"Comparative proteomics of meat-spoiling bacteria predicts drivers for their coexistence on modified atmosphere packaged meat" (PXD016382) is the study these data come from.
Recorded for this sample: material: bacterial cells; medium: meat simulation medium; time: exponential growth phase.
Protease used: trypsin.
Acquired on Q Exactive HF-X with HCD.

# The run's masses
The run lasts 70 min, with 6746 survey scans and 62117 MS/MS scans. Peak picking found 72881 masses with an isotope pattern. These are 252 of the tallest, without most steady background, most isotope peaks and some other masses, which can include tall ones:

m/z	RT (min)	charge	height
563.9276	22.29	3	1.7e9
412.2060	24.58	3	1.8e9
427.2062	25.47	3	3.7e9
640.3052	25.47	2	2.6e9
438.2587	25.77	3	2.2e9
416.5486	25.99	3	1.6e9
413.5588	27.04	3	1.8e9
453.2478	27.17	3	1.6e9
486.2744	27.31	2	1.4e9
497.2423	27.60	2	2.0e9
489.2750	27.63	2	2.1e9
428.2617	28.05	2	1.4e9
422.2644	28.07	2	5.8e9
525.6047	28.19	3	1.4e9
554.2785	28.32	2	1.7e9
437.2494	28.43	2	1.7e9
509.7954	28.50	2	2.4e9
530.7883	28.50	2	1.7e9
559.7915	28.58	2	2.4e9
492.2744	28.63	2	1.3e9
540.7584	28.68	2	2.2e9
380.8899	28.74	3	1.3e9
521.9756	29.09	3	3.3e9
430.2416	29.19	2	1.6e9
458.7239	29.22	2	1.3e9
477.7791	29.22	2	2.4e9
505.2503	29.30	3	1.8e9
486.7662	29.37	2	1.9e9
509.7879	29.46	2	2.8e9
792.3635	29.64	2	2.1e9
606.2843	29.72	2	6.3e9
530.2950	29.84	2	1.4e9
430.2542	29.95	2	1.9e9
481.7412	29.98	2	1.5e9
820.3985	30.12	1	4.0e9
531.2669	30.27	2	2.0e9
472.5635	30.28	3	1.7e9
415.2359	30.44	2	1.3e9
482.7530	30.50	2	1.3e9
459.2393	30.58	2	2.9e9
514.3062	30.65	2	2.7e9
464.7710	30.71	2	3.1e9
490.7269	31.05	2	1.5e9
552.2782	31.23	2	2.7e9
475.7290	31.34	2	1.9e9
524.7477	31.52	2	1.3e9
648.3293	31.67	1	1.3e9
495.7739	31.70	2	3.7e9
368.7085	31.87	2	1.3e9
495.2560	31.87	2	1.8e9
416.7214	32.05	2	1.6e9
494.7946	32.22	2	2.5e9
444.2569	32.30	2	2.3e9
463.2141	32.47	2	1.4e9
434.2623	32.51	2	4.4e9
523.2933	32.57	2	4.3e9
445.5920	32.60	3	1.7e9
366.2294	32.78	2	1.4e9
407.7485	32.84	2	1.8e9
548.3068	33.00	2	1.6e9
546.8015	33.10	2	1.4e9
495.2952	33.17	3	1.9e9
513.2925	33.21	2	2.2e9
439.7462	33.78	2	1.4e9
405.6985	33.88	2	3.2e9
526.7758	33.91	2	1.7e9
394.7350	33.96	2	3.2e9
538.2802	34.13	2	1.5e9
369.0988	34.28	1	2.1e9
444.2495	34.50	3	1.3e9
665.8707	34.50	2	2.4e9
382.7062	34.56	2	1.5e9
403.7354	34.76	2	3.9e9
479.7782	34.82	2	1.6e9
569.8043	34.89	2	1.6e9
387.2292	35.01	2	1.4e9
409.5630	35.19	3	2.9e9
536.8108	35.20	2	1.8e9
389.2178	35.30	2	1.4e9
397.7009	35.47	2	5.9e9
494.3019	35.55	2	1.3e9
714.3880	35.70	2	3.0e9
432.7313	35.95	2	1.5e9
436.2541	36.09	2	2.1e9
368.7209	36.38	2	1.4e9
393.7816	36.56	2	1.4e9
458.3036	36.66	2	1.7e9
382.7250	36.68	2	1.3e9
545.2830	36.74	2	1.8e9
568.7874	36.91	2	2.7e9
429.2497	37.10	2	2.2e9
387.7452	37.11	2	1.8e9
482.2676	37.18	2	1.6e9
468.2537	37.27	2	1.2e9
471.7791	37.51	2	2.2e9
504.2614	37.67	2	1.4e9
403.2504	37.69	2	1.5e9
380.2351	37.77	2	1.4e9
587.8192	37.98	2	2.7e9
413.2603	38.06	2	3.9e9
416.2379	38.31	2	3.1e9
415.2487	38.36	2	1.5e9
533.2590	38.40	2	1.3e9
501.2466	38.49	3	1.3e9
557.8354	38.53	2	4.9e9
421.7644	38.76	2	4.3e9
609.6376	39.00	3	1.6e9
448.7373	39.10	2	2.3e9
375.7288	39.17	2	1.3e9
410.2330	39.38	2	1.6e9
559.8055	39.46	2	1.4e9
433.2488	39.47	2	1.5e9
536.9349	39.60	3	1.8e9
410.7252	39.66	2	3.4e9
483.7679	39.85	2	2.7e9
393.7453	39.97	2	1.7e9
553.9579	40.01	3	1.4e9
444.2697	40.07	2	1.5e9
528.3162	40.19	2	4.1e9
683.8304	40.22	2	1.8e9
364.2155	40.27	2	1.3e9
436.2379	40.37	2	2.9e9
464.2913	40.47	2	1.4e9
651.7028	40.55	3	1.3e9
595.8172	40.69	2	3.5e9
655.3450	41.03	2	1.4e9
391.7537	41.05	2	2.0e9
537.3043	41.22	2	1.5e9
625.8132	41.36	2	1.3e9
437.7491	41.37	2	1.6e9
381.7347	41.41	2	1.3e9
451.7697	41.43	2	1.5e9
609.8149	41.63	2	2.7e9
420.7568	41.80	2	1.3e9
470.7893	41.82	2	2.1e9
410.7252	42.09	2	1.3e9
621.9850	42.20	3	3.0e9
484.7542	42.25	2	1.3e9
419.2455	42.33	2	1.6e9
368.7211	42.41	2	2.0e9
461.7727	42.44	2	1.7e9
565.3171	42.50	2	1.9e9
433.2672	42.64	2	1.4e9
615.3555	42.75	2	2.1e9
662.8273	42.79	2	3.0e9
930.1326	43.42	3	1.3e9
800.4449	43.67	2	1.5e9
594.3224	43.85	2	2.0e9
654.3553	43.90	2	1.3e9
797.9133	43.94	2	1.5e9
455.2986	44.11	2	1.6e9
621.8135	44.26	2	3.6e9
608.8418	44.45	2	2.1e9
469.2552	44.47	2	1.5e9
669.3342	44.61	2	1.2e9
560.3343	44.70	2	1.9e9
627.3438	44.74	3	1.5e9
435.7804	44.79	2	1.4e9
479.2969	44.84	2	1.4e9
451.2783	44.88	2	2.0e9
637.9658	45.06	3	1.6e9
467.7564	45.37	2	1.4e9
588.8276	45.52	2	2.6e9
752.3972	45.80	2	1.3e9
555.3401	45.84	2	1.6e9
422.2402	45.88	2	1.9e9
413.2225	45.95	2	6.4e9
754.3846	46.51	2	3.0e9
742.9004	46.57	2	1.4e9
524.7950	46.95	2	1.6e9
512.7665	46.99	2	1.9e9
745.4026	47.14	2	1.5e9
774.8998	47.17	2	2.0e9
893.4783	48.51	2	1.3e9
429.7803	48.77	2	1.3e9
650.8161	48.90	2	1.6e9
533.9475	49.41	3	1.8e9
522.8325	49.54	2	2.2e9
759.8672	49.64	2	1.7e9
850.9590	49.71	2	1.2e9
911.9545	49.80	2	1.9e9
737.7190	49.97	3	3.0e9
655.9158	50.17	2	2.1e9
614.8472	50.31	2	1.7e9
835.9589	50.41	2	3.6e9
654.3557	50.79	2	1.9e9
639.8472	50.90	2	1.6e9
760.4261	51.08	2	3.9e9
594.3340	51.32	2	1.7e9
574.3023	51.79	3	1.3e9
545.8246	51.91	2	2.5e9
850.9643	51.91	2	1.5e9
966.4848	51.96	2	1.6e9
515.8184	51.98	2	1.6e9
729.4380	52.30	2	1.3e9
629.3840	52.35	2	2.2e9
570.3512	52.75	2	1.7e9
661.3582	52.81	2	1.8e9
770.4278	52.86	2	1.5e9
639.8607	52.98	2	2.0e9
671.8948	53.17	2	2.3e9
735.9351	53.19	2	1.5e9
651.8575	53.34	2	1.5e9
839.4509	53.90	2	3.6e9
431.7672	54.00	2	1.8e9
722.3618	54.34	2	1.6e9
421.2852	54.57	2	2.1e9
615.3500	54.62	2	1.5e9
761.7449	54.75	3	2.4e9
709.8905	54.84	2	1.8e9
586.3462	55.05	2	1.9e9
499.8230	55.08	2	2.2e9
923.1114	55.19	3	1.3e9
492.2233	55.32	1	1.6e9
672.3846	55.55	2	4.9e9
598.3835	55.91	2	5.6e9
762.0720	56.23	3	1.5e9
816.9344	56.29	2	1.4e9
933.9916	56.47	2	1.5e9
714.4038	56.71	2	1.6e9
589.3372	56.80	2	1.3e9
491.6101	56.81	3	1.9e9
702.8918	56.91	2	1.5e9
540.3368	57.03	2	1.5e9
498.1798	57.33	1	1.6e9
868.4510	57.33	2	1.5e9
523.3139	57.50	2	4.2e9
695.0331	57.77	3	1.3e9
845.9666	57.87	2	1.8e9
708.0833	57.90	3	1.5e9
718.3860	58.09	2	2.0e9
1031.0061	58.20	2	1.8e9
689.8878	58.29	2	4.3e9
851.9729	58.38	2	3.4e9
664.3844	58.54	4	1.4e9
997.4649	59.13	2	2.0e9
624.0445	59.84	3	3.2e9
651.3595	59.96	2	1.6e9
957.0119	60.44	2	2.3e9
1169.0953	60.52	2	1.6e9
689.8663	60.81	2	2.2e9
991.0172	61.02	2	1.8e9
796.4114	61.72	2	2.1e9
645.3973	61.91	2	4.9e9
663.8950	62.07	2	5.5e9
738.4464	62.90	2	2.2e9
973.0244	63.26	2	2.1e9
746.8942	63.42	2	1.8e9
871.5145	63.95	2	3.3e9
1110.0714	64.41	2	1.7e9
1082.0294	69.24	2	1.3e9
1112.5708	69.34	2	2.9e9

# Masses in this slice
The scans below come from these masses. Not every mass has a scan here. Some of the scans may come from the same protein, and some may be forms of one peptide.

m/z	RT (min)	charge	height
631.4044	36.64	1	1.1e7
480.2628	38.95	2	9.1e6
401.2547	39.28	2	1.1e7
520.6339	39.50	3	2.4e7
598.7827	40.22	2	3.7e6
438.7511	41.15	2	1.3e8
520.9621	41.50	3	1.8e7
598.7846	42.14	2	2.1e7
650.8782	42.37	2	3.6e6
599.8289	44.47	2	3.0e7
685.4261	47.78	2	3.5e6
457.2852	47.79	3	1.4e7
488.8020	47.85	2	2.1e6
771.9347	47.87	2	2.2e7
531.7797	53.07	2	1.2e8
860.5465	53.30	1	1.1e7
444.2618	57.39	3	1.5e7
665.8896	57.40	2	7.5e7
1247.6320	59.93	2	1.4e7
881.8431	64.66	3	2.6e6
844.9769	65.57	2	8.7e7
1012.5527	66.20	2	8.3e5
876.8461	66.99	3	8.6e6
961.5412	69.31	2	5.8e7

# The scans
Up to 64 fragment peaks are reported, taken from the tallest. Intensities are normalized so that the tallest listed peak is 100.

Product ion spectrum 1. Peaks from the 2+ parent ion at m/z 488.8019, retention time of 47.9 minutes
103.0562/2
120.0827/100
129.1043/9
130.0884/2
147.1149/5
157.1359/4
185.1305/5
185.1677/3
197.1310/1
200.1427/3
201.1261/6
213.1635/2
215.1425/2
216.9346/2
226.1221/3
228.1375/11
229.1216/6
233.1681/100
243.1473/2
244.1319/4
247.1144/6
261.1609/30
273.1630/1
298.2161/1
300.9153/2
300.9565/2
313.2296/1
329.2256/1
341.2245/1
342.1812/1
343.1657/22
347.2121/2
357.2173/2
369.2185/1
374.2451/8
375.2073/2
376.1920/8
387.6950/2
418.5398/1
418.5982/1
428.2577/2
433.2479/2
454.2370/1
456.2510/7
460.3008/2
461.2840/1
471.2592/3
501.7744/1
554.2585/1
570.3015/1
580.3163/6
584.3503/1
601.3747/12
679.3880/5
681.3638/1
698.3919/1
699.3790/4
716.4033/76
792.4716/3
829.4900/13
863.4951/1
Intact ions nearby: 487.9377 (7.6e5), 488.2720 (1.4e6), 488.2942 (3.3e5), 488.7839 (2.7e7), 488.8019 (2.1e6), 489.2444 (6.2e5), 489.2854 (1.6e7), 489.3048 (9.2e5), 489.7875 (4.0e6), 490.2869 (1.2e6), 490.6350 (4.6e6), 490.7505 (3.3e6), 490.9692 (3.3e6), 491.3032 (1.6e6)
Labelled peaks: 147.1149 is y1 +K | 433.2479 is y4 +ANT | 580.3163 is y5 +F | 679.3880 is y6 +V | 792.4716 is y7 +I | 185.1305 is b2 +LA | 298.2161 is b3 +I | 129.1043 is y1-H2O | 130.0884 is y1-NH3 | 157.1359 is a2 | 120.0827 is Imm-F
Top hit: LAIVFANTK
ID confidence: more likely than not, 80%
Alternative assignments: LAIVFATNK (less likely, 10%)
Protein: DEAD-box ATP-dependent RNA helicase CshB (cshB, A0A2R8A1F1), if the peptide is right

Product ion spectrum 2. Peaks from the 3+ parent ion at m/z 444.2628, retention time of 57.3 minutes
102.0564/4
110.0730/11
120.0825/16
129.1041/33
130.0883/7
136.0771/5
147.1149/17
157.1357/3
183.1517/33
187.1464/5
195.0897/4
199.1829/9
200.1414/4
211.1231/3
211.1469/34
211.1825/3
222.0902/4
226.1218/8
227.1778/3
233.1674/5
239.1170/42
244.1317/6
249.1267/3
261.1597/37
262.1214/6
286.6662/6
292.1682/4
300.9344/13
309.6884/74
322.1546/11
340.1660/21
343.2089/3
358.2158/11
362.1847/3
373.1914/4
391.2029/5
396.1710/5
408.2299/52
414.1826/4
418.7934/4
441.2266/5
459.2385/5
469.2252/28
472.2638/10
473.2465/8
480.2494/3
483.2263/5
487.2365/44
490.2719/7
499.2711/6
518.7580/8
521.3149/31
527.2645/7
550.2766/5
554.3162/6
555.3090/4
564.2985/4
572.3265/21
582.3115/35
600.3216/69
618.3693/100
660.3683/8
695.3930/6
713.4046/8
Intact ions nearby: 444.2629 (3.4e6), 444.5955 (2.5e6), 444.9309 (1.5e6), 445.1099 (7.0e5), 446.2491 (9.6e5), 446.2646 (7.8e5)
Labelled peaks: 147.1149 is y1 +K | 261.1597 is y2 +N | 408.2299 is y3 +F | 521.3149 is y4 +L | 618.3693 is y5 +P | 309.6884 is y5++ | 239.1170 is b2 +TH | 340.1660 is b3 +T | 487.2365 is b4 +F | 600.3216 is b5 +L | 713.4046 is b6 +L | 129.1041 is y1-H2O | 130.0883 is y1-NH3 | 244.1317 is y2-NH3 | 391.2029 is y3-NH3 | 322.1546 is b3-H2O | 469.2252 is b4-H2O | 582.3115 is b5-H2O | 695.3930 is b6-H2O | 211.1231 is a2 | 459.2385 is a4 | 572.3265 is a5 | 183.1517 is int LP-CO | 199.1829 is int LL-CO | 211.1469 is int LP | 227.1778 is int LL | 249.1267 is int TF | 262.1214 is int FN | 358.2158 is int PLF | 472.2638 is int PLFN | 499.2711 is int HTFL | 110.0730 is Imm-H | 120.0825 is Imm-F
Top hit: THTFLLPLFNK
ID confidence: almost certain, 99%
Protein: DEAD-box ATP-dependent RNA helicase CshB (cshB, A0A2R8A1F1)

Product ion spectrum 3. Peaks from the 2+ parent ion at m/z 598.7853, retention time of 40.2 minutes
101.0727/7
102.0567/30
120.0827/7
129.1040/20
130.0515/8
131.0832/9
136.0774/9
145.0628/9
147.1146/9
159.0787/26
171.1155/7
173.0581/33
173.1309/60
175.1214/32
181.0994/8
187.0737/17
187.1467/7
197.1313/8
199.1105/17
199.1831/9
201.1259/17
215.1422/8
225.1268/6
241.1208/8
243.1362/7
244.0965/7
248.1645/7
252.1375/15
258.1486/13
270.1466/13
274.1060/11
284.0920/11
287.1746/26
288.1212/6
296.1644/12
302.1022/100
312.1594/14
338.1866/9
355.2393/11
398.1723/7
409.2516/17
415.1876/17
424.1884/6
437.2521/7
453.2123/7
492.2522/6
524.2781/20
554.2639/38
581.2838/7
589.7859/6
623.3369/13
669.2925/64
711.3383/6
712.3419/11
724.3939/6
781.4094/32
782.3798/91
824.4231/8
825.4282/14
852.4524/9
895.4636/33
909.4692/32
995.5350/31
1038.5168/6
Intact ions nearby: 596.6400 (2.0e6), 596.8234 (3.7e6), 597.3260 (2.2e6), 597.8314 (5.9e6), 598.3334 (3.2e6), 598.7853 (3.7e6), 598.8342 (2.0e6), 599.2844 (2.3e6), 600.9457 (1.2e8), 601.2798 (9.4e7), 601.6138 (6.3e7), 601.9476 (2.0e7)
Labelled peaks: 175.1214 is y1 +R | 453.2123 is y3 +YD | 554.2639 is y4 +T | 669.2925 is y5 +D | 782.3798 is y6 +I | 895.4636 is y7 +I | 173.0581 is b2 +N(+0.98)G | 302.1022 is b3 +E | 415.1876 is b4 +I | 284.0920 is b3-H2O | 145.0628 is a2 | 274.1060 is a3 | 159.0787 is int GE-CO | 187.0737 is int GE | 215.1422 is int EI-CO | 225.1268 is int EI-H2O | 243.1362 is int EI | 102.0567 is Imm-E | 136.0774 is Imm-Y
Top hit: N(+0.98)GEIIDTYDR
ID confidence: almost certain, 98%
Protein: DEAD-box ATP-dependent RNA helicase CshB (cshB, A0A2R8A1F1)

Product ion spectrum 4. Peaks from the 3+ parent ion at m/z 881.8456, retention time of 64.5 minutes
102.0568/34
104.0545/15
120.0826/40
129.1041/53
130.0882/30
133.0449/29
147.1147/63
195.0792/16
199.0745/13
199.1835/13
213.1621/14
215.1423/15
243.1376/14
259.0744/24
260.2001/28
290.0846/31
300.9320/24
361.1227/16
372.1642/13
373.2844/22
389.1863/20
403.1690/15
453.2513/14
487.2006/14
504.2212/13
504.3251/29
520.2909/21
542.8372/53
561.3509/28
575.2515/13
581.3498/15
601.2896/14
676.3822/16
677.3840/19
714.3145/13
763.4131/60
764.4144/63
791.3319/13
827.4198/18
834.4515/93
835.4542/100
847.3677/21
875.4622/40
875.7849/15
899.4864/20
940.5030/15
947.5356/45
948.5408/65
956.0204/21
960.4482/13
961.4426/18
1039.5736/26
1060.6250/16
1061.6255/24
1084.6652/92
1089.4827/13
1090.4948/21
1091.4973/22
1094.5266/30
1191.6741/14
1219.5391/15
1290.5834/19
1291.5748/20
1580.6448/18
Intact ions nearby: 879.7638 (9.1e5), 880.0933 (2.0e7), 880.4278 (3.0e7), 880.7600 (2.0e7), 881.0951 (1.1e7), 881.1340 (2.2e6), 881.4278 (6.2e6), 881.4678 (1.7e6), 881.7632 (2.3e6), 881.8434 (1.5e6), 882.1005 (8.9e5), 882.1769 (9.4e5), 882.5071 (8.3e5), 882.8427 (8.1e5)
Labelled peaks: 147.1147 is y1 +K | 260.2001 is y2 +L | 504.3251 is y4 +PF | 1084.6652 is y9 | 542.8372 is y9++ | 827.4198 is b7 | 940.5030 is b8 +L | 1039.5736 is b9 +V | 129.1041 is y1-H2O | 130.0882 is y1-NH3 | 453.2513 is int IPQN | 581.3498 is int PQNLK | 104.0545 is Imm-M | 120.0826 is Imm-F
Top hit: LPNNLQM(+15.99)LVFSATIPQNLKPFLK with an M+1 precursor
ID confidence: highly likely, 85%
Protein: DEAD-box ATP-dependent RNA helicase CshB (cshB, A0A2R8A1F1)

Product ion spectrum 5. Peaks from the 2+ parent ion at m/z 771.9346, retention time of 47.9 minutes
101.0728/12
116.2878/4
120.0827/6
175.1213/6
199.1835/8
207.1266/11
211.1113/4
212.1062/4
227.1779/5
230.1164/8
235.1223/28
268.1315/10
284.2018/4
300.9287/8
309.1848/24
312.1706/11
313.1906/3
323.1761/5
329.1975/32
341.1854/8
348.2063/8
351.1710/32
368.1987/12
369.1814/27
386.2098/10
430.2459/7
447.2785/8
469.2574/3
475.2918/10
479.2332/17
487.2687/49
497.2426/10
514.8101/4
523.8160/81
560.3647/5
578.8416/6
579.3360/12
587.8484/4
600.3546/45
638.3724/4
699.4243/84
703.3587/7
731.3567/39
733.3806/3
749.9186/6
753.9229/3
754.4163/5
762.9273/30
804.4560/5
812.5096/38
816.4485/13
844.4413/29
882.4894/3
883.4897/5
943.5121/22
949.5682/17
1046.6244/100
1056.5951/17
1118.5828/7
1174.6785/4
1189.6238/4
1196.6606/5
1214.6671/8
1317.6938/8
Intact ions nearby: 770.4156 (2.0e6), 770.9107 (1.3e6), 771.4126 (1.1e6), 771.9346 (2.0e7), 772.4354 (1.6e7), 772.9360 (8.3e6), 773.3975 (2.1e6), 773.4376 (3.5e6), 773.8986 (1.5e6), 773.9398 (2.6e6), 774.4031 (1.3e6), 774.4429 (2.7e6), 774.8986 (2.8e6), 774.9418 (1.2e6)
Labelled peaks: 175.1213 is y1 +R | 329.1975 is y3 +PG | 430.2459 is y4 +T | 487.2687 is y5 +G | 600.3546 is y6 +I | 699.4243 is y7 +V | 812.5096 is y8 +I | 949.5682 is y9 +H | 475.2918 is y9++ | 1046.6244 is y10 +P | 523.8160 is y10++ | 1174.6785 is y11 +Q | 587.8484 is y11++ | 638.3724 is y12++ +T | 211.1113 is b2 +LN(-17.03) | 268.1315 is b3 +G | 369.1814 is b4 +T | 497.2426 is b5 +Q | 731.3567 is b7 +PH | 844.4413 is b8 +I | 943.5121 is b9 +V | 1056.5951 is b10 +I | 1214.6671 is b12 +GT | 312.1706 is y3-NH3 | 469.2574 is y5-H2O | 514.8101 is y10-H2O++ | 578.8416 is y11-H2O++ | 579.3360 is y11-NH3++ | 351.1710 is b4-H2O | 479.2332 is b5-H2O | 1196.6606 is b12-H2O | 341.1854 is a4 | 703.3587 is a7 | 816.4485 is a8 | 762.9273 is precursor-H2O++ | 207.1266 is int PH-CO | 212.1062 is int TQ-H2O | 230.1164 is int TQ | 235.1223 is int PH | 348.2063 is int PHI | 447.2785 is int PHIV | 560.3647 is int PHIVI | 101.0728 is Imm-Q
Top hit: LN(-17.03)GTQPHIVIGTPGR
ID confidence: more likely than not, 70%
Protein: DEAD-box ATP-dependent RNA helicase CshB (cshB, A0A2R8A1F1), if the peptide is right

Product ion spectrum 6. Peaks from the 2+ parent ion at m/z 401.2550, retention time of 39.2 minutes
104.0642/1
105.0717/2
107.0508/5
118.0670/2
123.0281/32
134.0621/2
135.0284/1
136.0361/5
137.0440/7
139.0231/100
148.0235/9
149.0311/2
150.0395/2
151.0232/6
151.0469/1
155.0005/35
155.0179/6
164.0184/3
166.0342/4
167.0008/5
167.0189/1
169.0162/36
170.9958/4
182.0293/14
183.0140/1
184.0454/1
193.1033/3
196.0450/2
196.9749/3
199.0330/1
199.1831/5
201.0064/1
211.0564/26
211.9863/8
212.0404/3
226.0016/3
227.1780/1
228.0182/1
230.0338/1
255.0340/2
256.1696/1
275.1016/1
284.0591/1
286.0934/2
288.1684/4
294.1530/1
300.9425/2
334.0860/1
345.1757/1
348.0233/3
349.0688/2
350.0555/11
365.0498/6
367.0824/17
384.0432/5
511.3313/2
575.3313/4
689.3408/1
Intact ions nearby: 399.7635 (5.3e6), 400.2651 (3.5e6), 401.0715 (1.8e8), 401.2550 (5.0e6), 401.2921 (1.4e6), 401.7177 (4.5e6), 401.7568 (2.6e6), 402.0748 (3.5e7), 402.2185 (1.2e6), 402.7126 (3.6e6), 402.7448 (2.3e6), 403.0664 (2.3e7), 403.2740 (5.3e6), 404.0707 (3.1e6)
Labelled peaks: 294.1530 is y2 +M(+15.99)K | 575.3313 is y5 +PAI | 288.1684 is y5++ | 227.1780 is b2 +LI | 199.1831 is a2
Top hit: LIPAIM(+15.99)K
ID confidence: more likely than not, 75%
Protein: DEAD-box ATP-dependent RNA helicase CshB (cshB, A0A2R8A1F1), if the peptide is right

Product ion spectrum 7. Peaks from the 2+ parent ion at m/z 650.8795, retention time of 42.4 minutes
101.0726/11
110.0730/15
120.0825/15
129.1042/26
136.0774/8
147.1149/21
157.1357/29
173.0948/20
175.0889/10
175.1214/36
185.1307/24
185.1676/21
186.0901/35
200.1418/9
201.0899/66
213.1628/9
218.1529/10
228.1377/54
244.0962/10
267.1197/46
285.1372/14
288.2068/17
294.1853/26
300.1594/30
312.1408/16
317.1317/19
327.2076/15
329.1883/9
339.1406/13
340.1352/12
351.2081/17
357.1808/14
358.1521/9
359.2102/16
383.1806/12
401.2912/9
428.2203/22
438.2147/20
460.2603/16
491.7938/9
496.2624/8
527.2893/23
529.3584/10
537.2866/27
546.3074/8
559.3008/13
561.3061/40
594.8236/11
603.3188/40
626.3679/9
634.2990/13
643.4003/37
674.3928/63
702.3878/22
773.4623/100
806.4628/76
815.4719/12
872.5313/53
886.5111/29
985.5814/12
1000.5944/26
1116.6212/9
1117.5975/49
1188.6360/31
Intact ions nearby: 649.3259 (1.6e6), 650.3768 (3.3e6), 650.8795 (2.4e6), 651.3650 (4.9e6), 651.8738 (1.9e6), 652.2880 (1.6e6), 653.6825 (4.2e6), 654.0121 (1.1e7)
Labelled peaks: 175.1214 is y1 +R | 359.2102 is y3 +PS | 460.2603 is y4 +T | 561.3061 is y5 +T | 674.3928 is y6 +I | 773.4623 is y7 +V | 872.5313 is y8 +V | 1000.5944 is y9 +Q | 201.0899 is b2 +AE | 300.1594 is b3 +V | 428.2203 is b4 +Q | 527.2893 is b5 +V | 329.1883 is y6-NH3++ | 491.7938 is y9-H2O++ | 173.0948 is a2 | 327.2076 is int VQV | 357.1808 is int EVQ | 101.0726 is Imm-Q
Top hit: AEVQVVITTPSR with an M+1 precursor
ID confidence: almost certain, 99%
Protein: DEAD-box ATP-dependent RNA helicase CshB (cshB, A0A2R8A1F1)

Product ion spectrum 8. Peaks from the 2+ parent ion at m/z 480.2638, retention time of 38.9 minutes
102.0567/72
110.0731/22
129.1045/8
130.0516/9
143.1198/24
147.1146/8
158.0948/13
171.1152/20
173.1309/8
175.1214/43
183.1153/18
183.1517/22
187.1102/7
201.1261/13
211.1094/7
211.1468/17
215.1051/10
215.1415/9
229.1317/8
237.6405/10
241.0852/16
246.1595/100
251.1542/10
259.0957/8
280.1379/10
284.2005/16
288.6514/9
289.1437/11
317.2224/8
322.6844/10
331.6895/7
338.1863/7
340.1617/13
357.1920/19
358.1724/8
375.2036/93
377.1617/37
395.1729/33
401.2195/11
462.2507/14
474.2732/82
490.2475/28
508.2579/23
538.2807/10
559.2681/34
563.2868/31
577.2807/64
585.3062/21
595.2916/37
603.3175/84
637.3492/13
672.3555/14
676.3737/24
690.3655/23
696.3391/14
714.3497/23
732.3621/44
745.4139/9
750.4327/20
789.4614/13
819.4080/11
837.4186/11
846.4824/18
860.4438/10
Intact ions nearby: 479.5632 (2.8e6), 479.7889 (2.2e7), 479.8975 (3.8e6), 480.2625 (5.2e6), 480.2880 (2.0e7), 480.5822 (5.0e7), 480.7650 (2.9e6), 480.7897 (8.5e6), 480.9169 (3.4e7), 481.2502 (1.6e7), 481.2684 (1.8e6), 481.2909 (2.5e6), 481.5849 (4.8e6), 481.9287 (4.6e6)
Labelled peaks: 147.1146 is y1 +K | 317.2224 is y3 +GL | 745.4139 is y7 | 860.4438 is y8 +D | 215.1051 is b2 +VD | 129.1045 is y1-H2O | 187.1102 is a2 | 102.0567 is Imm-E
Top hit: VDELADGLK
ID confidence: about even, 45%
Protein: DEAD-box ATP-dependent RNA helicase CshB (cshB, A0A2R8A1F1), if the peptide is right
Likely also present: IGLIGASGSGK, 2+, precursor 480.29. Ions: 171.1152 is b2 | 284.2005 is b3 | 563.2868 is y7 | 676.3737 is y8 | 846.4824 is y10

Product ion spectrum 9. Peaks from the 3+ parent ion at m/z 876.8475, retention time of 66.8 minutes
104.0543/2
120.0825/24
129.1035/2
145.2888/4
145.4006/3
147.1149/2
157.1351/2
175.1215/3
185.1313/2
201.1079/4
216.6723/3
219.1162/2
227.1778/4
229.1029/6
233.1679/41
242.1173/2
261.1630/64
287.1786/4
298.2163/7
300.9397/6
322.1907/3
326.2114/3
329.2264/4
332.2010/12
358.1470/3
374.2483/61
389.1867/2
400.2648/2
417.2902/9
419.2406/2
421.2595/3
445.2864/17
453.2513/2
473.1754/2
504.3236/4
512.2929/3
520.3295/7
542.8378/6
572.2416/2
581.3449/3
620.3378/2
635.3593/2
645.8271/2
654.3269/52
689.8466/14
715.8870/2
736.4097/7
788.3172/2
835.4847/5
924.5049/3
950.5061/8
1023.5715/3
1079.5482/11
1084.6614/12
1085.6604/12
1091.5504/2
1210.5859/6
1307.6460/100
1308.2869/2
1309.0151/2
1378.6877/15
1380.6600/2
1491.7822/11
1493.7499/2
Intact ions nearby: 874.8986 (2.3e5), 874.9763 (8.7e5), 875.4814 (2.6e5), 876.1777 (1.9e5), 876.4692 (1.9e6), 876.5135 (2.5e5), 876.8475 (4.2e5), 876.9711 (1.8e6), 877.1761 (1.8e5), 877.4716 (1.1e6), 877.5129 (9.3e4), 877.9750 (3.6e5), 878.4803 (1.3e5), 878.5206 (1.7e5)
Labelled peaks: 147.1149 is y1 +K | 504.3236 is y4 +PFL | 1084.6614 is y9 | 542.8378 is y9++ | 924.5049 is b8 | 1023.5715 is b9 +V | 129.1035 is y1-H2O | 104.0543 is Imm-M | 120.0825 is Imm-F | 1085.6604 is y9 M+1
Top hit: LPNNLQMLVFSATIPQNLKPFLK with an M+2 precursor
ID confidence: about even, 60%
Protein: DEAD-box ATP-dependent RNA helicase CshB (cshB, A0A2R8A1F1), if the peptide is right

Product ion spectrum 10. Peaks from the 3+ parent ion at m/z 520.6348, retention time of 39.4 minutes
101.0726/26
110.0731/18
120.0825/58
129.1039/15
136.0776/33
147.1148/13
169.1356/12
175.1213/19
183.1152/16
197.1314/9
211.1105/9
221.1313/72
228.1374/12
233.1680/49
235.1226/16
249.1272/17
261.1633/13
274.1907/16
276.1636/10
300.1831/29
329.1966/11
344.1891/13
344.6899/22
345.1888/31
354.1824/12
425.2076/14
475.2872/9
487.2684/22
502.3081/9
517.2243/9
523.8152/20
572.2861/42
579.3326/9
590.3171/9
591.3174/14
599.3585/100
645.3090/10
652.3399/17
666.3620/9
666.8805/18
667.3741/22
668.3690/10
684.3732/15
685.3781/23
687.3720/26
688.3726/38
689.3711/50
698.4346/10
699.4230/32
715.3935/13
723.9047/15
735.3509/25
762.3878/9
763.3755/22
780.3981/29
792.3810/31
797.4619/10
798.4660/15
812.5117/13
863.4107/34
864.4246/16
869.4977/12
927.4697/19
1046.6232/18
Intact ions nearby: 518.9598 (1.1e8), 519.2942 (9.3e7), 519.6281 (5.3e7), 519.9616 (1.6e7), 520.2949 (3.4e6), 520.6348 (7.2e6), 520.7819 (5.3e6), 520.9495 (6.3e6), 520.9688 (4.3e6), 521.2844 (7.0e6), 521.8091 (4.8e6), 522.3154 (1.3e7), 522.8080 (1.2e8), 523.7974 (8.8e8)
Labelled peaks: 175.1213 is y1 +R | 329.1966 is y3 +PG | 487.2684 is y5 +GT | 699.4230 is y7 +VI | 812.5117 is y8 +I | 475.2872 is y9++ +H | 1046.6232 is y10 +P | 523.8152 is y10++ | 666.8805 is y13++ +GTQ | 723.9047 is y14++ +N | 228.1374 is b2 +LN | 579.3326 is y11-NH3++ | 715.3935 is y14-NH3++ | 211.1105 is b2-NH3 | 101.0726 is Imm-Q | 110.0731 is Imm-H
Top hit: LNGTQPHIVIGTPGR
ID confidence: almost certain, 99%
Protein: DEAD-box ATP-dependent RNA helicase CshB (cshB, A0A2R8A1F1)
Likely also present: LFQQVYDK, 2+, precursor 520.78. Ions: 147.1148 is y1 | 261.1633 is b2 | 425.2076 is y3 | 652.3399 is y5 | 780.3981 is y6 | 927.4697 is y7

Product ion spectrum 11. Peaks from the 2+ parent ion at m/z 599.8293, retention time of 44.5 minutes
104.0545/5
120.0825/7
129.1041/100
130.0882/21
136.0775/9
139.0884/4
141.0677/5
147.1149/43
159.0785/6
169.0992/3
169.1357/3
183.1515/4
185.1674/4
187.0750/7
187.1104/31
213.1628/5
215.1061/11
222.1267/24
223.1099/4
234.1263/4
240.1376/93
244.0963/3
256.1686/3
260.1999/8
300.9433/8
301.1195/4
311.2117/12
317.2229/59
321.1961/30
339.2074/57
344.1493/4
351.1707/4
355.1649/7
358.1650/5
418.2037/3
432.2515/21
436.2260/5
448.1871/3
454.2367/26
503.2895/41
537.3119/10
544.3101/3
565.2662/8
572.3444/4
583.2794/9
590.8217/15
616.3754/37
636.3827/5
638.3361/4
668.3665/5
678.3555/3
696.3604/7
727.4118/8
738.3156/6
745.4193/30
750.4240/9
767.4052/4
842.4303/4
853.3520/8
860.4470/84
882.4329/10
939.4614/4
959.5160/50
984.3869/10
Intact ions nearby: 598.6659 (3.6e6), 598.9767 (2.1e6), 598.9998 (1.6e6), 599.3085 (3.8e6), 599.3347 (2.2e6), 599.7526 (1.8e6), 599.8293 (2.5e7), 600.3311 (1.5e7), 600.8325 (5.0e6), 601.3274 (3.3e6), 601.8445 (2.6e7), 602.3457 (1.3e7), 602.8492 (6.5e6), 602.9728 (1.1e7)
Labelled peaks: 147.1149 is y1 +K | 260.1999 is y2 +L | 317.2229 is y3 +G | 432.2515 is y4 +D | 503.2895 is y5 +A | 616.3754 is y6 +L | 745.4193 is y7 +E | 860.4470 is y8 +D | 959.5160 is y9 +V | 544.3101 is y10++ +K | 240.1376 is b2 +(-17.03)-QK | 339.2074 is b3 +V | 454.2367 is b4 +D | 583.2794 is b5 +E | 696.3604 is b6 +L | 767.4052 is b7 +A | 882.4329 is b8 +D | 939.4614 is b9 +G | 129.1041 is y1-H2O | 130.0882 is y1-NH3 | 727.4118 is y7-H2O | 842.4303 is y8-H2O | 222.1267 is b2-H2O | 223.1099 is b2-NH3 | 321.1961 is b3-H2O | 436.2260 is b4-H2O | 565.2662 is b5-H2O | 678.3555 is b6-H2O | 311.2117 is a3 | 668.3665 is a6 | 590.8217 is precursor-H2O++ | 159.0785 is int AD-CO | 187.0750 is int AD | 187.1104 is int VD-CO | 215.1061 is int VD | 244.0963 is int ADG | 344.1493 is int VDE | 358.1650 is int DEL
Top hit: (-17.03)-QKVDELADGLK
ID confidence: almost certain, 99%
Protein: DEAD-box ATP-dependent RNA helicase CshB (cshB, A0A2R8A1F1)

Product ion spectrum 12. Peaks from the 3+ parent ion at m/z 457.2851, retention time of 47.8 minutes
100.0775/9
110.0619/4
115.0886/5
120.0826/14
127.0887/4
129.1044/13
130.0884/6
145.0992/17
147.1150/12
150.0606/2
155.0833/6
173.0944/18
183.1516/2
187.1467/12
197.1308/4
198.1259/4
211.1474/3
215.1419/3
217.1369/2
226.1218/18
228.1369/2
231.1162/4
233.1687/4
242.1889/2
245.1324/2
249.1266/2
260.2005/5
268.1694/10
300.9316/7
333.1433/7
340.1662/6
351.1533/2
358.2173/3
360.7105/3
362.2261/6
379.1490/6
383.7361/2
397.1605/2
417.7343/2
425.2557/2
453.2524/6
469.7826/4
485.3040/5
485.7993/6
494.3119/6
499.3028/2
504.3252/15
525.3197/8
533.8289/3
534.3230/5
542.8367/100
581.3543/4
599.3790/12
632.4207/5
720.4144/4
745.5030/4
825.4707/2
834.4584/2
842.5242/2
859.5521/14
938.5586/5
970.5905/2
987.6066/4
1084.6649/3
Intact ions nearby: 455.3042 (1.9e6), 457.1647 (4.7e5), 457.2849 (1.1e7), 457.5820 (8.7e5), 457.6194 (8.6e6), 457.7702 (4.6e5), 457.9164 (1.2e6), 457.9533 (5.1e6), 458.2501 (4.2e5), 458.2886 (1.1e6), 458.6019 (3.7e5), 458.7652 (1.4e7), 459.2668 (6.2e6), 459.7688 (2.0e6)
Labelled peaks: 147.1150 is y1 +K | 260.2005 is y2 +L | 504.3252 is y4 +PF | 632.4207 is y5 +K | 745.5030 is y6 +L | 859.5521 is y7 +N | 987.6066 is y8 +Q | 494.3119 is y8++ | 1084.6649 is y9 +P | 542.8367 is y9++ | 362.2261 is y9+++ | 599.3790 is y10++ +I | 173.0944 is b2 +AT | 129.1044 is y1-H2O | 130.0884 is y1-NH3 | 242.1889 is y2-H2O | 842.5242 is y7-NH3 | 970.5905 is y8-NH3 | 485.7993 is y8-NH3++ | 534.3230 is y9-NH3++ | 155.0833 is b2-H2O | 268.1694 is b3-H2O | 720.4144 is b7-H2O | 425.2557 is b8-NH3++ | 145.0992 is a2 | 183.1516 is int IP-CO | 187.1467 is int TI-CO | 197.1308 is int TI-H2O | 198.1259 is int PQ-CO | 211.1474 is int IP | 215.1419 is int TI | 217.1369 is int PF-CO | 226.1218 is int PQ | 228.1369 is int NL | 245.1324 is int PF | 340.1662 is int PQN | 358.2173 is int PFL | 453.2524 is int IPQN | 120.0826 is Imm-F
Top hit: ATIPQNLKPFLK
ID confidence: almost certain, 99%
Protein: DEAD-box ATP-dependent RNA helicase CshB (cshB, A0A2R8A1F1)

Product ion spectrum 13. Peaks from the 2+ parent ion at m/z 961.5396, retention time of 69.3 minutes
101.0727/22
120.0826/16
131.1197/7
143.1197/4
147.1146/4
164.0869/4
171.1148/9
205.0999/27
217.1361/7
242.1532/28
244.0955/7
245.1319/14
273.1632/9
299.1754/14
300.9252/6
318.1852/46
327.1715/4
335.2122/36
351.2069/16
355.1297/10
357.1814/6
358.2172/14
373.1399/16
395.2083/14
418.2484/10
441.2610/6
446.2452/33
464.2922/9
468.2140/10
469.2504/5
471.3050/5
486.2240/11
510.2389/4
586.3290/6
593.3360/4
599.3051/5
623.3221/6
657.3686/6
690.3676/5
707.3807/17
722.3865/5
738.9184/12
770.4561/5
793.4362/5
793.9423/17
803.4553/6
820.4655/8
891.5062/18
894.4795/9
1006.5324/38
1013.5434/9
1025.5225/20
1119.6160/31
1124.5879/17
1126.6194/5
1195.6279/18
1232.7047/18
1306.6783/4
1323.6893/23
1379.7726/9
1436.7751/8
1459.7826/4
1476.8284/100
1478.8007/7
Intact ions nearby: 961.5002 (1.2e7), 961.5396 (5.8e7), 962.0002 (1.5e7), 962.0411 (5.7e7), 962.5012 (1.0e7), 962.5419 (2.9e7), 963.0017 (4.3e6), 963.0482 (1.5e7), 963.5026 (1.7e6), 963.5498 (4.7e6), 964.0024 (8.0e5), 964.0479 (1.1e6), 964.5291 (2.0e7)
Labelled peaks: 147.1146 is y1 +K | 351.2069 is y3 +GF | 464.2922 is y4 +I | 593.3360 is y5 +E | 707.3807 is y6 +N | 820.4655 is y7 +I | 891.5062 is y8 +A | 1006.5324 is y9 +D | 1119.6160 is y10 +I | 1232.7047 is y11 +L | 1379.7726 is y12 +F | 1476.8284 is y13 +P | 738.9184 is y13++ | 205.0999 is b2 +FG | 318.1852 is b3 +L | 446.2452 is b4 +Q | 690.3676 is b6 +PF | 803.4553 is b7 +L | 793.9423 is y14-H2O++ | 418.2484 is a4 | 143.1197 is int GL-CO | 171.1148 is int GL | 217.1361 is int PF-CO | 242.1532 is int LQ | 244.0955 is int NE | 245.1319 is int PF | 299.1754 is int GLQ | 357.1814 is int INE | 358.2172 is int PFL | 471.3050 is int PFLI | 586.3290 is int PFLID | 657.3686 is int PFLIDA | 101.0727 is Imm-Q | 120.0826 is Imm-F
Top hit: FGLQPFLIDAINEIGFK
ID confidence: almost certain, 99%
Protein: DEAD-box ATP-dependent RNA helicase CshB (cshB, A0A2R8A1F1)

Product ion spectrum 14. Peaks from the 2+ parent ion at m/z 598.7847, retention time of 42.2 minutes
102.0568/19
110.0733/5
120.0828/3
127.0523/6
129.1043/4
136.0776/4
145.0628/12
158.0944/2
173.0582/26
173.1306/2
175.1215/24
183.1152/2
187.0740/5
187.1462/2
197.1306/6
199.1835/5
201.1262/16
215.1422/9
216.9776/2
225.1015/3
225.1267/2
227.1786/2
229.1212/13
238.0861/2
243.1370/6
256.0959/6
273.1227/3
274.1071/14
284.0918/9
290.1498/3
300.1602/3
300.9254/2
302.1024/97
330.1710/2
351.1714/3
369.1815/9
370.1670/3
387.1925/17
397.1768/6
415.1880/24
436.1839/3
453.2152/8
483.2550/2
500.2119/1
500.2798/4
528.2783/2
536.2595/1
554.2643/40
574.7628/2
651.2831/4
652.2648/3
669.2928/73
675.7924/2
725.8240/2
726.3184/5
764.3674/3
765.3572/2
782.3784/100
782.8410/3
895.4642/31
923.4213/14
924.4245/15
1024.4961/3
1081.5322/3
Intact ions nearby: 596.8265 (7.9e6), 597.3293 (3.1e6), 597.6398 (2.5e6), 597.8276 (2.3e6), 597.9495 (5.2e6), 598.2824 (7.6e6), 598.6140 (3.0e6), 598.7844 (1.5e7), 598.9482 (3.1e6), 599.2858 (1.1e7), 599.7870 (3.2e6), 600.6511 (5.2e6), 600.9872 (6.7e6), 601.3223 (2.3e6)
Same precursor as scan 3, but 2 min later. The peaks in common include scan 3's b3, b4, y1, y3, y4, y5, y6 and y7.
Labelled peaks: 175.1215 is y1 +R | 290.1498 is y2 +D | 453.2152 is y3 +Y | 554.2643 is y4 +T | 669.2928 is y5 +D | 782.3784 is y6 +I | 895.4642 is y7 +I | 1081.5322 is y9 +GE | 173.0582 is b2 +N(+0.98)G | 302.1024 is b3 +E | 415.1880 is b4 +I | 528.2783 is b5 +I | 158.0944 is y1-NH3 | 273.1227 is y2-NH3 | 436.1839 is y3-NH3 | 651.2831 is y5-H2O | 652.2648 is y5-NH3 | 764.3674 is y6-H2O | 765.3572 is y6-NH3 | 284.0918 is b3-H2O | 397.1768 is b4-H2O | 145.0628 is a2 | 274.1071 is a3 | 387.1925 is a4 | 500.2798 is a5 | 187.0740 is int GE | 199.1835 is int II-CO | 201.1262 is int ID-CO | 215.1422 is int EI-CO | 225.1267 is int EI-H2O | 227.1786 is int II | 229.1212 is int ID | 243.1370 is int EI | 300.1602 is int GEI | 330.1710 is int IDT | 102.0568 is Imm-E | 136.0776 is Imm-Y
Top hit: N(+0.98)GEIIDTYDR
ID confidence: almost certain, 99%
Protein: DEAD-box ATP-dependent RNA helicase CshB (cshB, A0A2R8A1F1)

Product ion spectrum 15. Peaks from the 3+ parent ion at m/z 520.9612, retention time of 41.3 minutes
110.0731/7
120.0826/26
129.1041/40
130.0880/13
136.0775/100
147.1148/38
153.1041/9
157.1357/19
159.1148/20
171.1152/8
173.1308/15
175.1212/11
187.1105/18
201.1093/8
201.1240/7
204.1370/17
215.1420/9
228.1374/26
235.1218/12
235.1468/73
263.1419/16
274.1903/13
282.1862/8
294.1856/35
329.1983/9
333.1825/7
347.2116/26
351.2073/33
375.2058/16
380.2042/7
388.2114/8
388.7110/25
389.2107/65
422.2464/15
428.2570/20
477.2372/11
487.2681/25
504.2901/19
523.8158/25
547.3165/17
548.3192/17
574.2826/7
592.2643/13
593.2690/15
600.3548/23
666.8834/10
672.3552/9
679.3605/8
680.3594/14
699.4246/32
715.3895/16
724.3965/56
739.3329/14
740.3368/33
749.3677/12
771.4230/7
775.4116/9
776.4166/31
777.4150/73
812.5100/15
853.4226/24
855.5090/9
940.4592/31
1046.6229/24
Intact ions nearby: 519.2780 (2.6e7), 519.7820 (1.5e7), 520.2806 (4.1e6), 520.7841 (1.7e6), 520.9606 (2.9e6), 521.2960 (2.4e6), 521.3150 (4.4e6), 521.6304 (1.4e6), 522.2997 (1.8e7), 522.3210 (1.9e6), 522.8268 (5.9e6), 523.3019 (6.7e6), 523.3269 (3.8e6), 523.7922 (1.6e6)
Against scan 10, the neutral mass is about 0.98 Da heavier. The peaks in common include scan 10's y1, y3, y5, y7, y8, y10, y10++ and y13++. Moved by the same mass, divided by the ion's charge: scan 10's y14++ to 724.3965.
Labelled peaks: 175.1212 is y1 +R | 329.1983 is y3 +PG | 487.2681 is y5 +GT | 600.3548 is y6 +I | 699.4246 is y7 +V | 812.5100 is y8 +I | 1046.6229 is y10 +PH | 523.8158 is y10++ | 666.8834 is y13++ +GTQ | 724.3965 is y14++ +N(+0.98) | 749.3677 is b7 | 715.3895 is y14-H2O++ | 201.1240 is a2 | 110.0731 is Imm-H
Top hit: LN(+0.98)GTQPHIVIGTPGR
ID confidence: highly likely, 95%
Protein: DEAD-box ATP-dependent RNA helicase CshB (cshB, A0A2R8A1F1)

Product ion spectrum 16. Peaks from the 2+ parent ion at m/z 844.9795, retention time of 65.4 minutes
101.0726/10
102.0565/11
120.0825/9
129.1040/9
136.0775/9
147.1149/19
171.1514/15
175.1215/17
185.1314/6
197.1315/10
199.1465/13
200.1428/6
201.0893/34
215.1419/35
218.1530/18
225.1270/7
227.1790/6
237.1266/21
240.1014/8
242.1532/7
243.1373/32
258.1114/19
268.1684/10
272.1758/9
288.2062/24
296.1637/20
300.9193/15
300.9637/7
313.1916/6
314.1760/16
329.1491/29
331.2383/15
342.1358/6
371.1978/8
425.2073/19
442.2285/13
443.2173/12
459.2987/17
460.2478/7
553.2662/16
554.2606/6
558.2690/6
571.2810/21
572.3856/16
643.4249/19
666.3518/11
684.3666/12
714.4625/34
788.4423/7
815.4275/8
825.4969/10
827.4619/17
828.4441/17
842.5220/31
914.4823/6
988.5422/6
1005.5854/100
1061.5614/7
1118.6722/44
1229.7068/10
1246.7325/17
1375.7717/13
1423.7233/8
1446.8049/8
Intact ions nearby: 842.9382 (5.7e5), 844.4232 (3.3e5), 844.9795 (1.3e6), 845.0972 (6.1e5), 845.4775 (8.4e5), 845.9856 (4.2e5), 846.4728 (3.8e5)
Labelled peaks: 147.1149 is y1 +K | 218.1530 is y2 +A | 331.2383 is y3 +L | 459.2987 is y4 +Q | 572.3856 is y5 +L | 643.4249 is y6 +A | 714.4625 is y7 +A | 842.5220 is y8 +Q | 1005.5854 is y9 +Y | 1118.6722 is y10 +I | 1246.7325 is y11 +Q | 1375.7717 is y12 +E | 1446.8049 is y13 +A | 243.1373 is b2 +EL | 314.1760 is b3 +A | 443.2173 is b4 +E | 571.2810 is b5 +Q | 684.3666 is b6 +I | 129.1040 is y1-H2O | 200.1428 is y2-H2O | 825.4969 is y8-NH3 | 1229.7068 is y11-NH3 | 225.1270 is b2-H2O | 296.1637 is b3-H2O | 425.2073 is b4-H2O | 553.2662 is b5-H2O | 666.3518 is b6-H2O | 102.0565 is a1 | 215.1419 is a2 | 185.1314 is int LA | 201.0893 is int AE | 240.1014 is int EQ-H2O | 242.1532 is int QI | 258.1114 is int EQ | 313.1916 is int ALQ | 329.1491 is int AEQ | 371.1978 is int EQI | 101.0726 is Imm-Q | 136.0775 is Imm-Y
Top hit: ELAEQIYQAALQLAK
ID confidence: almost certain, 99%
Protein: DEAD-box ATP-dependent RNA helicase CshB (cshB, A0A2R8A1F1)

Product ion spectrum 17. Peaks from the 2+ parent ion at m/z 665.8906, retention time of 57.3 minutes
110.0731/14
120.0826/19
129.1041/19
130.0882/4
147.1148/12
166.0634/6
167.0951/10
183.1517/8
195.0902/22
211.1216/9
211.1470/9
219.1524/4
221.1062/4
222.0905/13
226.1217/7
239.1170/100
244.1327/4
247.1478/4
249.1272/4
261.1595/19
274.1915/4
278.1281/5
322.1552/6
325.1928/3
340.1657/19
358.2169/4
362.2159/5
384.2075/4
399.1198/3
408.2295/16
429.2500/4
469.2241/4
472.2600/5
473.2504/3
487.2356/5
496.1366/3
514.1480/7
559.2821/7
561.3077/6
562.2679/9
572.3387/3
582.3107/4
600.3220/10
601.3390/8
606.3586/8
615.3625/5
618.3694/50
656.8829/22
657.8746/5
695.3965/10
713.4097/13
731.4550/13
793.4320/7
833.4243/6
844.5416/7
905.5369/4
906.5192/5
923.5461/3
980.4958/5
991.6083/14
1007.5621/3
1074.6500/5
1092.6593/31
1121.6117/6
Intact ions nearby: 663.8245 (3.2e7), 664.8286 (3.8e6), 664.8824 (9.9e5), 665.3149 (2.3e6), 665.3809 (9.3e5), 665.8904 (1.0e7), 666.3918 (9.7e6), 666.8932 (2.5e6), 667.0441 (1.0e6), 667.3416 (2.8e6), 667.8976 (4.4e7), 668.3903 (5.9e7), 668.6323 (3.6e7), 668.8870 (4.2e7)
The same neutral mass as scan 2, at another charge and at about the same time. The peaks in common include that scan's b3, b4, b5, b6, y1, y2, y3 and y5.
Labelled peaks: 147.1148 is y1 +K | 261.1595 is y2 +N | 408.2295 is y3 +F | 618.3694 is y5 +PL | 731.4550 is y6 +L | 844.5416 is y7 +L | 991.6083 is y8 +F | 1092.6593 is y9 +T | 615.3625 is y10++ +H | 239.1170 is b2 +TH | 340.1657 is b3 +T | 487.2356 is b4 +F | 600.3220 is b5 +L | 713.4097 is b6 +L | 923.5461 is b8 +PL | 129.1041 is y1-H2O | 130.0882 is y1-NH3 | 244.1327 is y2-NH3 | 601.3390 is y5-NH3 | 1074.6500 is y9-H2O | 606.3586 is y10-H2O++ | 221.1062 is b2-H2O | 322.1552 is b3-H2O | 469.2241 is b4-H2O | 582.3107 is b5-H2O | 695.3965 is b6-H2O | 905.5369 is b8-H2O | 211.1216 is a2 | 656.8829 is precursor-H2O++ | 183.1517 is int LP-CO | 211.1470 is int LP | 249.1272 is int TF | 358.2169 is int PLF | 472.2600 is int PLFN | 110.0731 is Imm-H | 120.0826 is Imm-F
Top hit: THTFLLPLFNK
ID confidence: almost certain, 99%
Protein: DEAD-box ATP-dependent RNA helicase CshB (cshB, A0A2R8A1F1)

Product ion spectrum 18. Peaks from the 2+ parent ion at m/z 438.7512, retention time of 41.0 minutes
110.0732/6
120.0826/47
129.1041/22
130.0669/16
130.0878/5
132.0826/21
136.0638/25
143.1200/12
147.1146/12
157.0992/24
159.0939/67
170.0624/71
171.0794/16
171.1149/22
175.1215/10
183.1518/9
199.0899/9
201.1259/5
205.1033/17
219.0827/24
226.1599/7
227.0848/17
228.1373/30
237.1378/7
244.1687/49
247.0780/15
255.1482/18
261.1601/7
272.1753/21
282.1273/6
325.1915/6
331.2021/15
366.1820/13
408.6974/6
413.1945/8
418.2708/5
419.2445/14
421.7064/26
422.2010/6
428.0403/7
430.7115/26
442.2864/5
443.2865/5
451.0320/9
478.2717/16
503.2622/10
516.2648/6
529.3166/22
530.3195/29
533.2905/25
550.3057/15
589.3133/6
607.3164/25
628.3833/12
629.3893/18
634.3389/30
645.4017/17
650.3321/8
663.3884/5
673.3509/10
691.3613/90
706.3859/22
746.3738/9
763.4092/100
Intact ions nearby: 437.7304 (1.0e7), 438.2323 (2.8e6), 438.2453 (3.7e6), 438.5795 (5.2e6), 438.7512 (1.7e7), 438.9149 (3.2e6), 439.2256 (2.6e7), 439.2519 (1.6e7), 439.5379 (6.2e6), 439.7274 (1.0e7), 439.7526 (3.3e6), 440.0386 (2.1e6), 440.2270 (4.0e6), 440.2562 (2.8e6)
Labelled peaks: 147.1146 is y1 +K | 244.1687 is y2 +P | 331.2021 is y3 +S | 478.2717 is y4 +F | 607.3164 is y5 +E | 706.3859 is y6 +V | 763.4092 is y7 +G | 171.1149 is b2 +IG | 129.1041 is y1-H2O | 130.0878 is y1-NH3 | 226.1599 is y2-H2O | 143.1200 is a2 | 120.0826 is Imm-F
Top hit: IGVEFSPK
ID confidence: almost certain, 99%
Protein: DEAD-box ATP-dependent RNA helicase CshB (cshB, A0A2R8A1F1)
Likely also present: WGTNFPR, 2+, precursor 439.23. Ions: 175.1215 is y1 | 272.1753 is y2 | 419.2445 is y3 | 533.2905 is y4 | 634.3389 is y5 | 691.3613 is y6

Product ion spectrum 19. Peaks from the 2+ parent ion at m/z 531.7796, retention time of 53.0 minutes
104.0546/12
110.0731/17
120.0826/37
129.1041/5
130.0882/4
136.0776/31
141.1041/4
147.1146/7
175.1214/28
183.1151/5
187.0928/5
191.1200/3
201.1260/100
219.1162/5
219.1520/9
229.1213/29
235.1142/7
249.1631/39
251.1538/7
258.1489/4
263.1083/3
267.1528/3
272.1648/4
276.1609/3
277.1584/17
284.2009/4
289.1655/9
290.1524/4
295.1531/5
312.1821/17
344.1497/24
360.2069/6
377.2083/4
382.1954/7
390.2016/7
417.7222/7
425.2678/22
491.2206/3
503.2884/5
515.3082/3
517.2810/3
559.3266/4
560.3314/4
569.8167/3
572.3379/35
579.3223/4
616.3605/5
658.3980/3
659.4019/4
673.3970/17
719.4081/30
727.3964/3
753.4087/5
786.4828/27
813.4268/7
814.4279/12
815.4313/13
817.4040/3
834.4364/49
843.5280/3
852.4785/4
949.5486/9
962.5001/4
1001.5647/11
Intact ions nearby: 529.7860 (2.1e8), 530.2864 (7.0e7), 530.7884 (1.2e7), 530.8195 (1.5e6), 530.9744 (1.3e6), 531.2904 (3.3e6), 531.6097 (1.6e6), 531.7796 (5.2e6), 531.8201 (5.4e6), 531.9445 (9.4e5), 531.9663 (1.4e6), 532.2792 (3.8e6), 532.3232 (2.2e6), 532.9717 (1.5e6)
Labelled peaks: 175.1214 is y1 +R | 312.1821 is y2 +H | 425.2678 is y3 +I | 572.3379 is y4 +F | 719.4081 is y5 +F | 360.2069 is y5++ | 834.4364 is y6 +D | 417.7222 is y6++ | 229.1213 is b2 +DL | 344.1497 is b3 +D | 491.2206 is b4 +F | 295.1531 is y2-NH3 | 817.4040 is y6-NH3 | 201.1260 is a2 | 251.1538 is int IH | 263.1083 is int DF | 110.0731 is Imm-H | 120.0826 is Imm-F
Top hit: DLDFFIHR
ID confidence: almost certain, 99%
Protein: DEAD-box ATP-dependent RNA helicase CshB (cshB, A0A2R8A1F1)

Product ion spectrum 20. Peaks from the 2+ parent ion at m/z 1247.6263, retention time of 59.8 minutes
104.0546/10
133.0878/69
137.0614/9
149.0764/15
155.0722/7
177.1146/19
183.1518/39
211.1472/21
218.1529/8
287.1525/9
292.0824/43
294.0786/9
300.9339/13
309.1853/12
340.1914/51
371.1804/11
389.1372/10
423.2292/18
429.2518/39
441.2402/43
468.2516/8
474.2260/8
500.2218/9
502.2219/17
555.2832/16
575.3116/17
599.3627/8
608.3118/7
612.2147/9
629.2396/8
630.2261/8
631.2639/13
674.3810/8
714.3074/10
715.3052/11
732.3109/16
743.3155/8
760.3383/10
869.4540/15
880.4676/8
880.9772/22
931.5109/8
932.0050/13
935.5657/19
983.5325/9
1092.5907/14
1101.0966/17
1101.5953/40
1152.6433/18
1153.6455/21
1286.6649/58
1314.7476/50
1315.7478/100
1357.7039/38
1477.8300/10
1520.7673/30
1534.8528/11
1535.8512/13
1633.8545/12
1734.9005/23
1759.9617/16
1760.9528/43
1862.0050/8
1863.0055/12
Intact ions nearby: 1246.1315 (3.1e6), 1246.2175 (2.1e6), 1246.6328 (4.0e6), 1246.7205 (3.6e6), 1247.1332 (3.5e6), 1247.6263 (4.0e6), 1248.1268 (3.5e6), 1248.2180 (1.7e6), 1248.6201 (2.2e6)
Labelled peaks: 575.3116 is y5 | 674.3810 is y6 +V | 1286.6649 is y12 | 1357.7039 is y13 +A | 1520.7673 is y14 +Y | 1633.8545 is y15 +L | 1734.9005 is y16 +T | 760.3383 is b8 | 629.2396 is b7-H2O | 630.2261 is b7-NH3 | 743.3155 is b8-NH3 | 104.0546 is Imm-M
Top hit: NGMN(+0.98)GTAITLYAPSDEALVADIEK
ID confidence: more likely than not, 75%
Alternative assignments: N(+0.98)GMNGTAITLYAPSDEALVADIEK (less likely, 10%)
Protein: DEAD-box ATP-dependent RNA helicase CshB (cshB, A0A2R8A1F1)

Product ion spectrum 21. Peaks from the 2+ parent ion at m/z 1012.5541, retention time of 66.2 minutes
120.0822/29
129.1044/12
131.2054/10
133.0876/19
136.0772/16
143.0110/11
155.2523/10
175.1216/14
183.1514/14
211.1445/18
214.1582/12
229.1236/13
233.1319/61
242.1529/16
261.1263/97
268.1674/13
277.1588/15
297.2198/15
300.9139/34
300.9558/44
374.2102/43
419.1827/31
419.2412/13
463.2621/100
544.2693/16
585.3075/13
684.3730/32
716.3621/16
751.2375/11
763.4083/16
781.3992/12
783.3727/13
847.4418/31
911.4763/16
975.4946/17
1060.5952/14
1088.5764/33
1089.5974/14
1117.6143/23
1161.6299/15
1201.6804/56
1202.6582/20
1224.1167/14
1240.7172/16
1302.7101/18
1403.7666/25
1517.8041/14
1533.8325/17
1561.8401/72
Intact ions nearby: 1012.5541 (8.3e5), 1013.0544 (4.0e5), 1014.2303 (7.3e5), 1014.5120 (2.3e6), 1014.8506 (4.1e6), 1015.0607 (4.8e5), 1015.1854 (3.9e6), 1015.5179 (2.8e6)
Labelled peaks: 463.2621 is y4 | 585.3075 is b5 | 684.3730 is b6 +V | 847.4418 is b7 +Y | 975.4946 is b8 +Q | 1088.5764 is b9 +L | 1201.6804 is b10 +L | 1302.7101 is b11 +T | 1403.7666 is b12 +T | 1561.8401 is b14 +GT | 781.3992 is b14++ | 911.4763 is b16++ +PY | 1060.5952 is a9 | 1533.8325 is a14 | 374.2102 is int PYL | 136.0772 is Imm-Y
Top hit: DRVDVVYQLLTTGTPYLA
ID confidence: almost certain, 99%
Protein: DEAD-box ATP-dependent RNA helicase CshB (cshB, A0A2R8A1F1)

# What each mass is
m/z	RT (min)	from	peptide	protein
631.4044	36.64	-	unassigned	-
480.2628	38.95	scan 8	VDELADGLK (only a guess)	cshB, if the peptide is right
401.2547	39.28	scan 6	LIPAIM(+15.99)K (uncertain)	cshB, if the peptide is right
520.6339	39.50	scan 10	LNGTQPHIVIGTPGR	cshB
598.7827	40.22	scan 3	N(+0.98)GEIIDTYDR	cshB
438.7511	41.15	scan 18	IGVEFSPK	cshB
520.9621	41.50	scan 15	LN(+0.98)GTQPHIVIGTPGR	cshB
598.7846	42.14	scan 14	N(+0.98)GEIIDTYDR	cshB
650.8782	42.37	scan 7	AEVQVVITTPSR with an M+1 precursor	cshB
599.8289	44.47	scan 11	(-17.03)-QKVDELADGLK	cshB
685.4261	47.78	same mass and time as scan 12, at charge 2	ATIPQNLKPFLK	cshB
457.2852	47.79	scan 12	ATIPQNLKPFLK	cshB
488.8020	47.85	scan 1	LAIVFANTK (uncertain)	cshB, if the peptide is right
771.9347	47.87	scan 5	LN(-17.03)GTQPHIVIGTPGR (uncertain)	cshB, if the peptide is right
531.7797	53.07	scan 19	DLDFFIHR	cshB
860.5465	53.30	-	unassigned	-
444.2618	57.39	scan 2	THTFLLPLFNK	cshB
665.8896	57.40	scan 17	THTFLLPLFNK	cshB
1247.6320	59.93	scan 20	NGMN(+0.98)GTAITLYAPSDEALVADIEK (site uncertain)	cshB
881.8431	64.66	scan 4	LPNNLQM(+15.99)LVFSATIPQNLKPFLK with an M+1 precursor	cshB
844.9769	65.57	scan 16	ELAEQIYQAALQLAK	cshB
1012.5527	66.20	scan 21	DRVDVVYQLLTTGTPYLA	cshB
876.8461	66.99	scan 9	LPNNLQMLVFSATIPQNLKPFLK with an M+2 precursor (uncertain)	cshB, if the peptide is right
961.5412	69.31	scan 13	FGLQPFLIDAINEIGFK	cshB

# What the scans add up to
- Scans 2, 3, 4, 7, 10, 11, 12, 13, 14, 15, 16, 17, 18, 19, 20 and 21: 13 peptides of DEAD-box ATP-dependent RNA helicase CshB (cshB, A0A2R8A1F1). These scans cover residues 8-24, 54-64, 70-96, 120-134, 176-198, 230-247, 255-265, 324-331, 338-369 and 373-382 of its 449 residues. Scans 1, 5, 6, 8 and 9 may belong here too.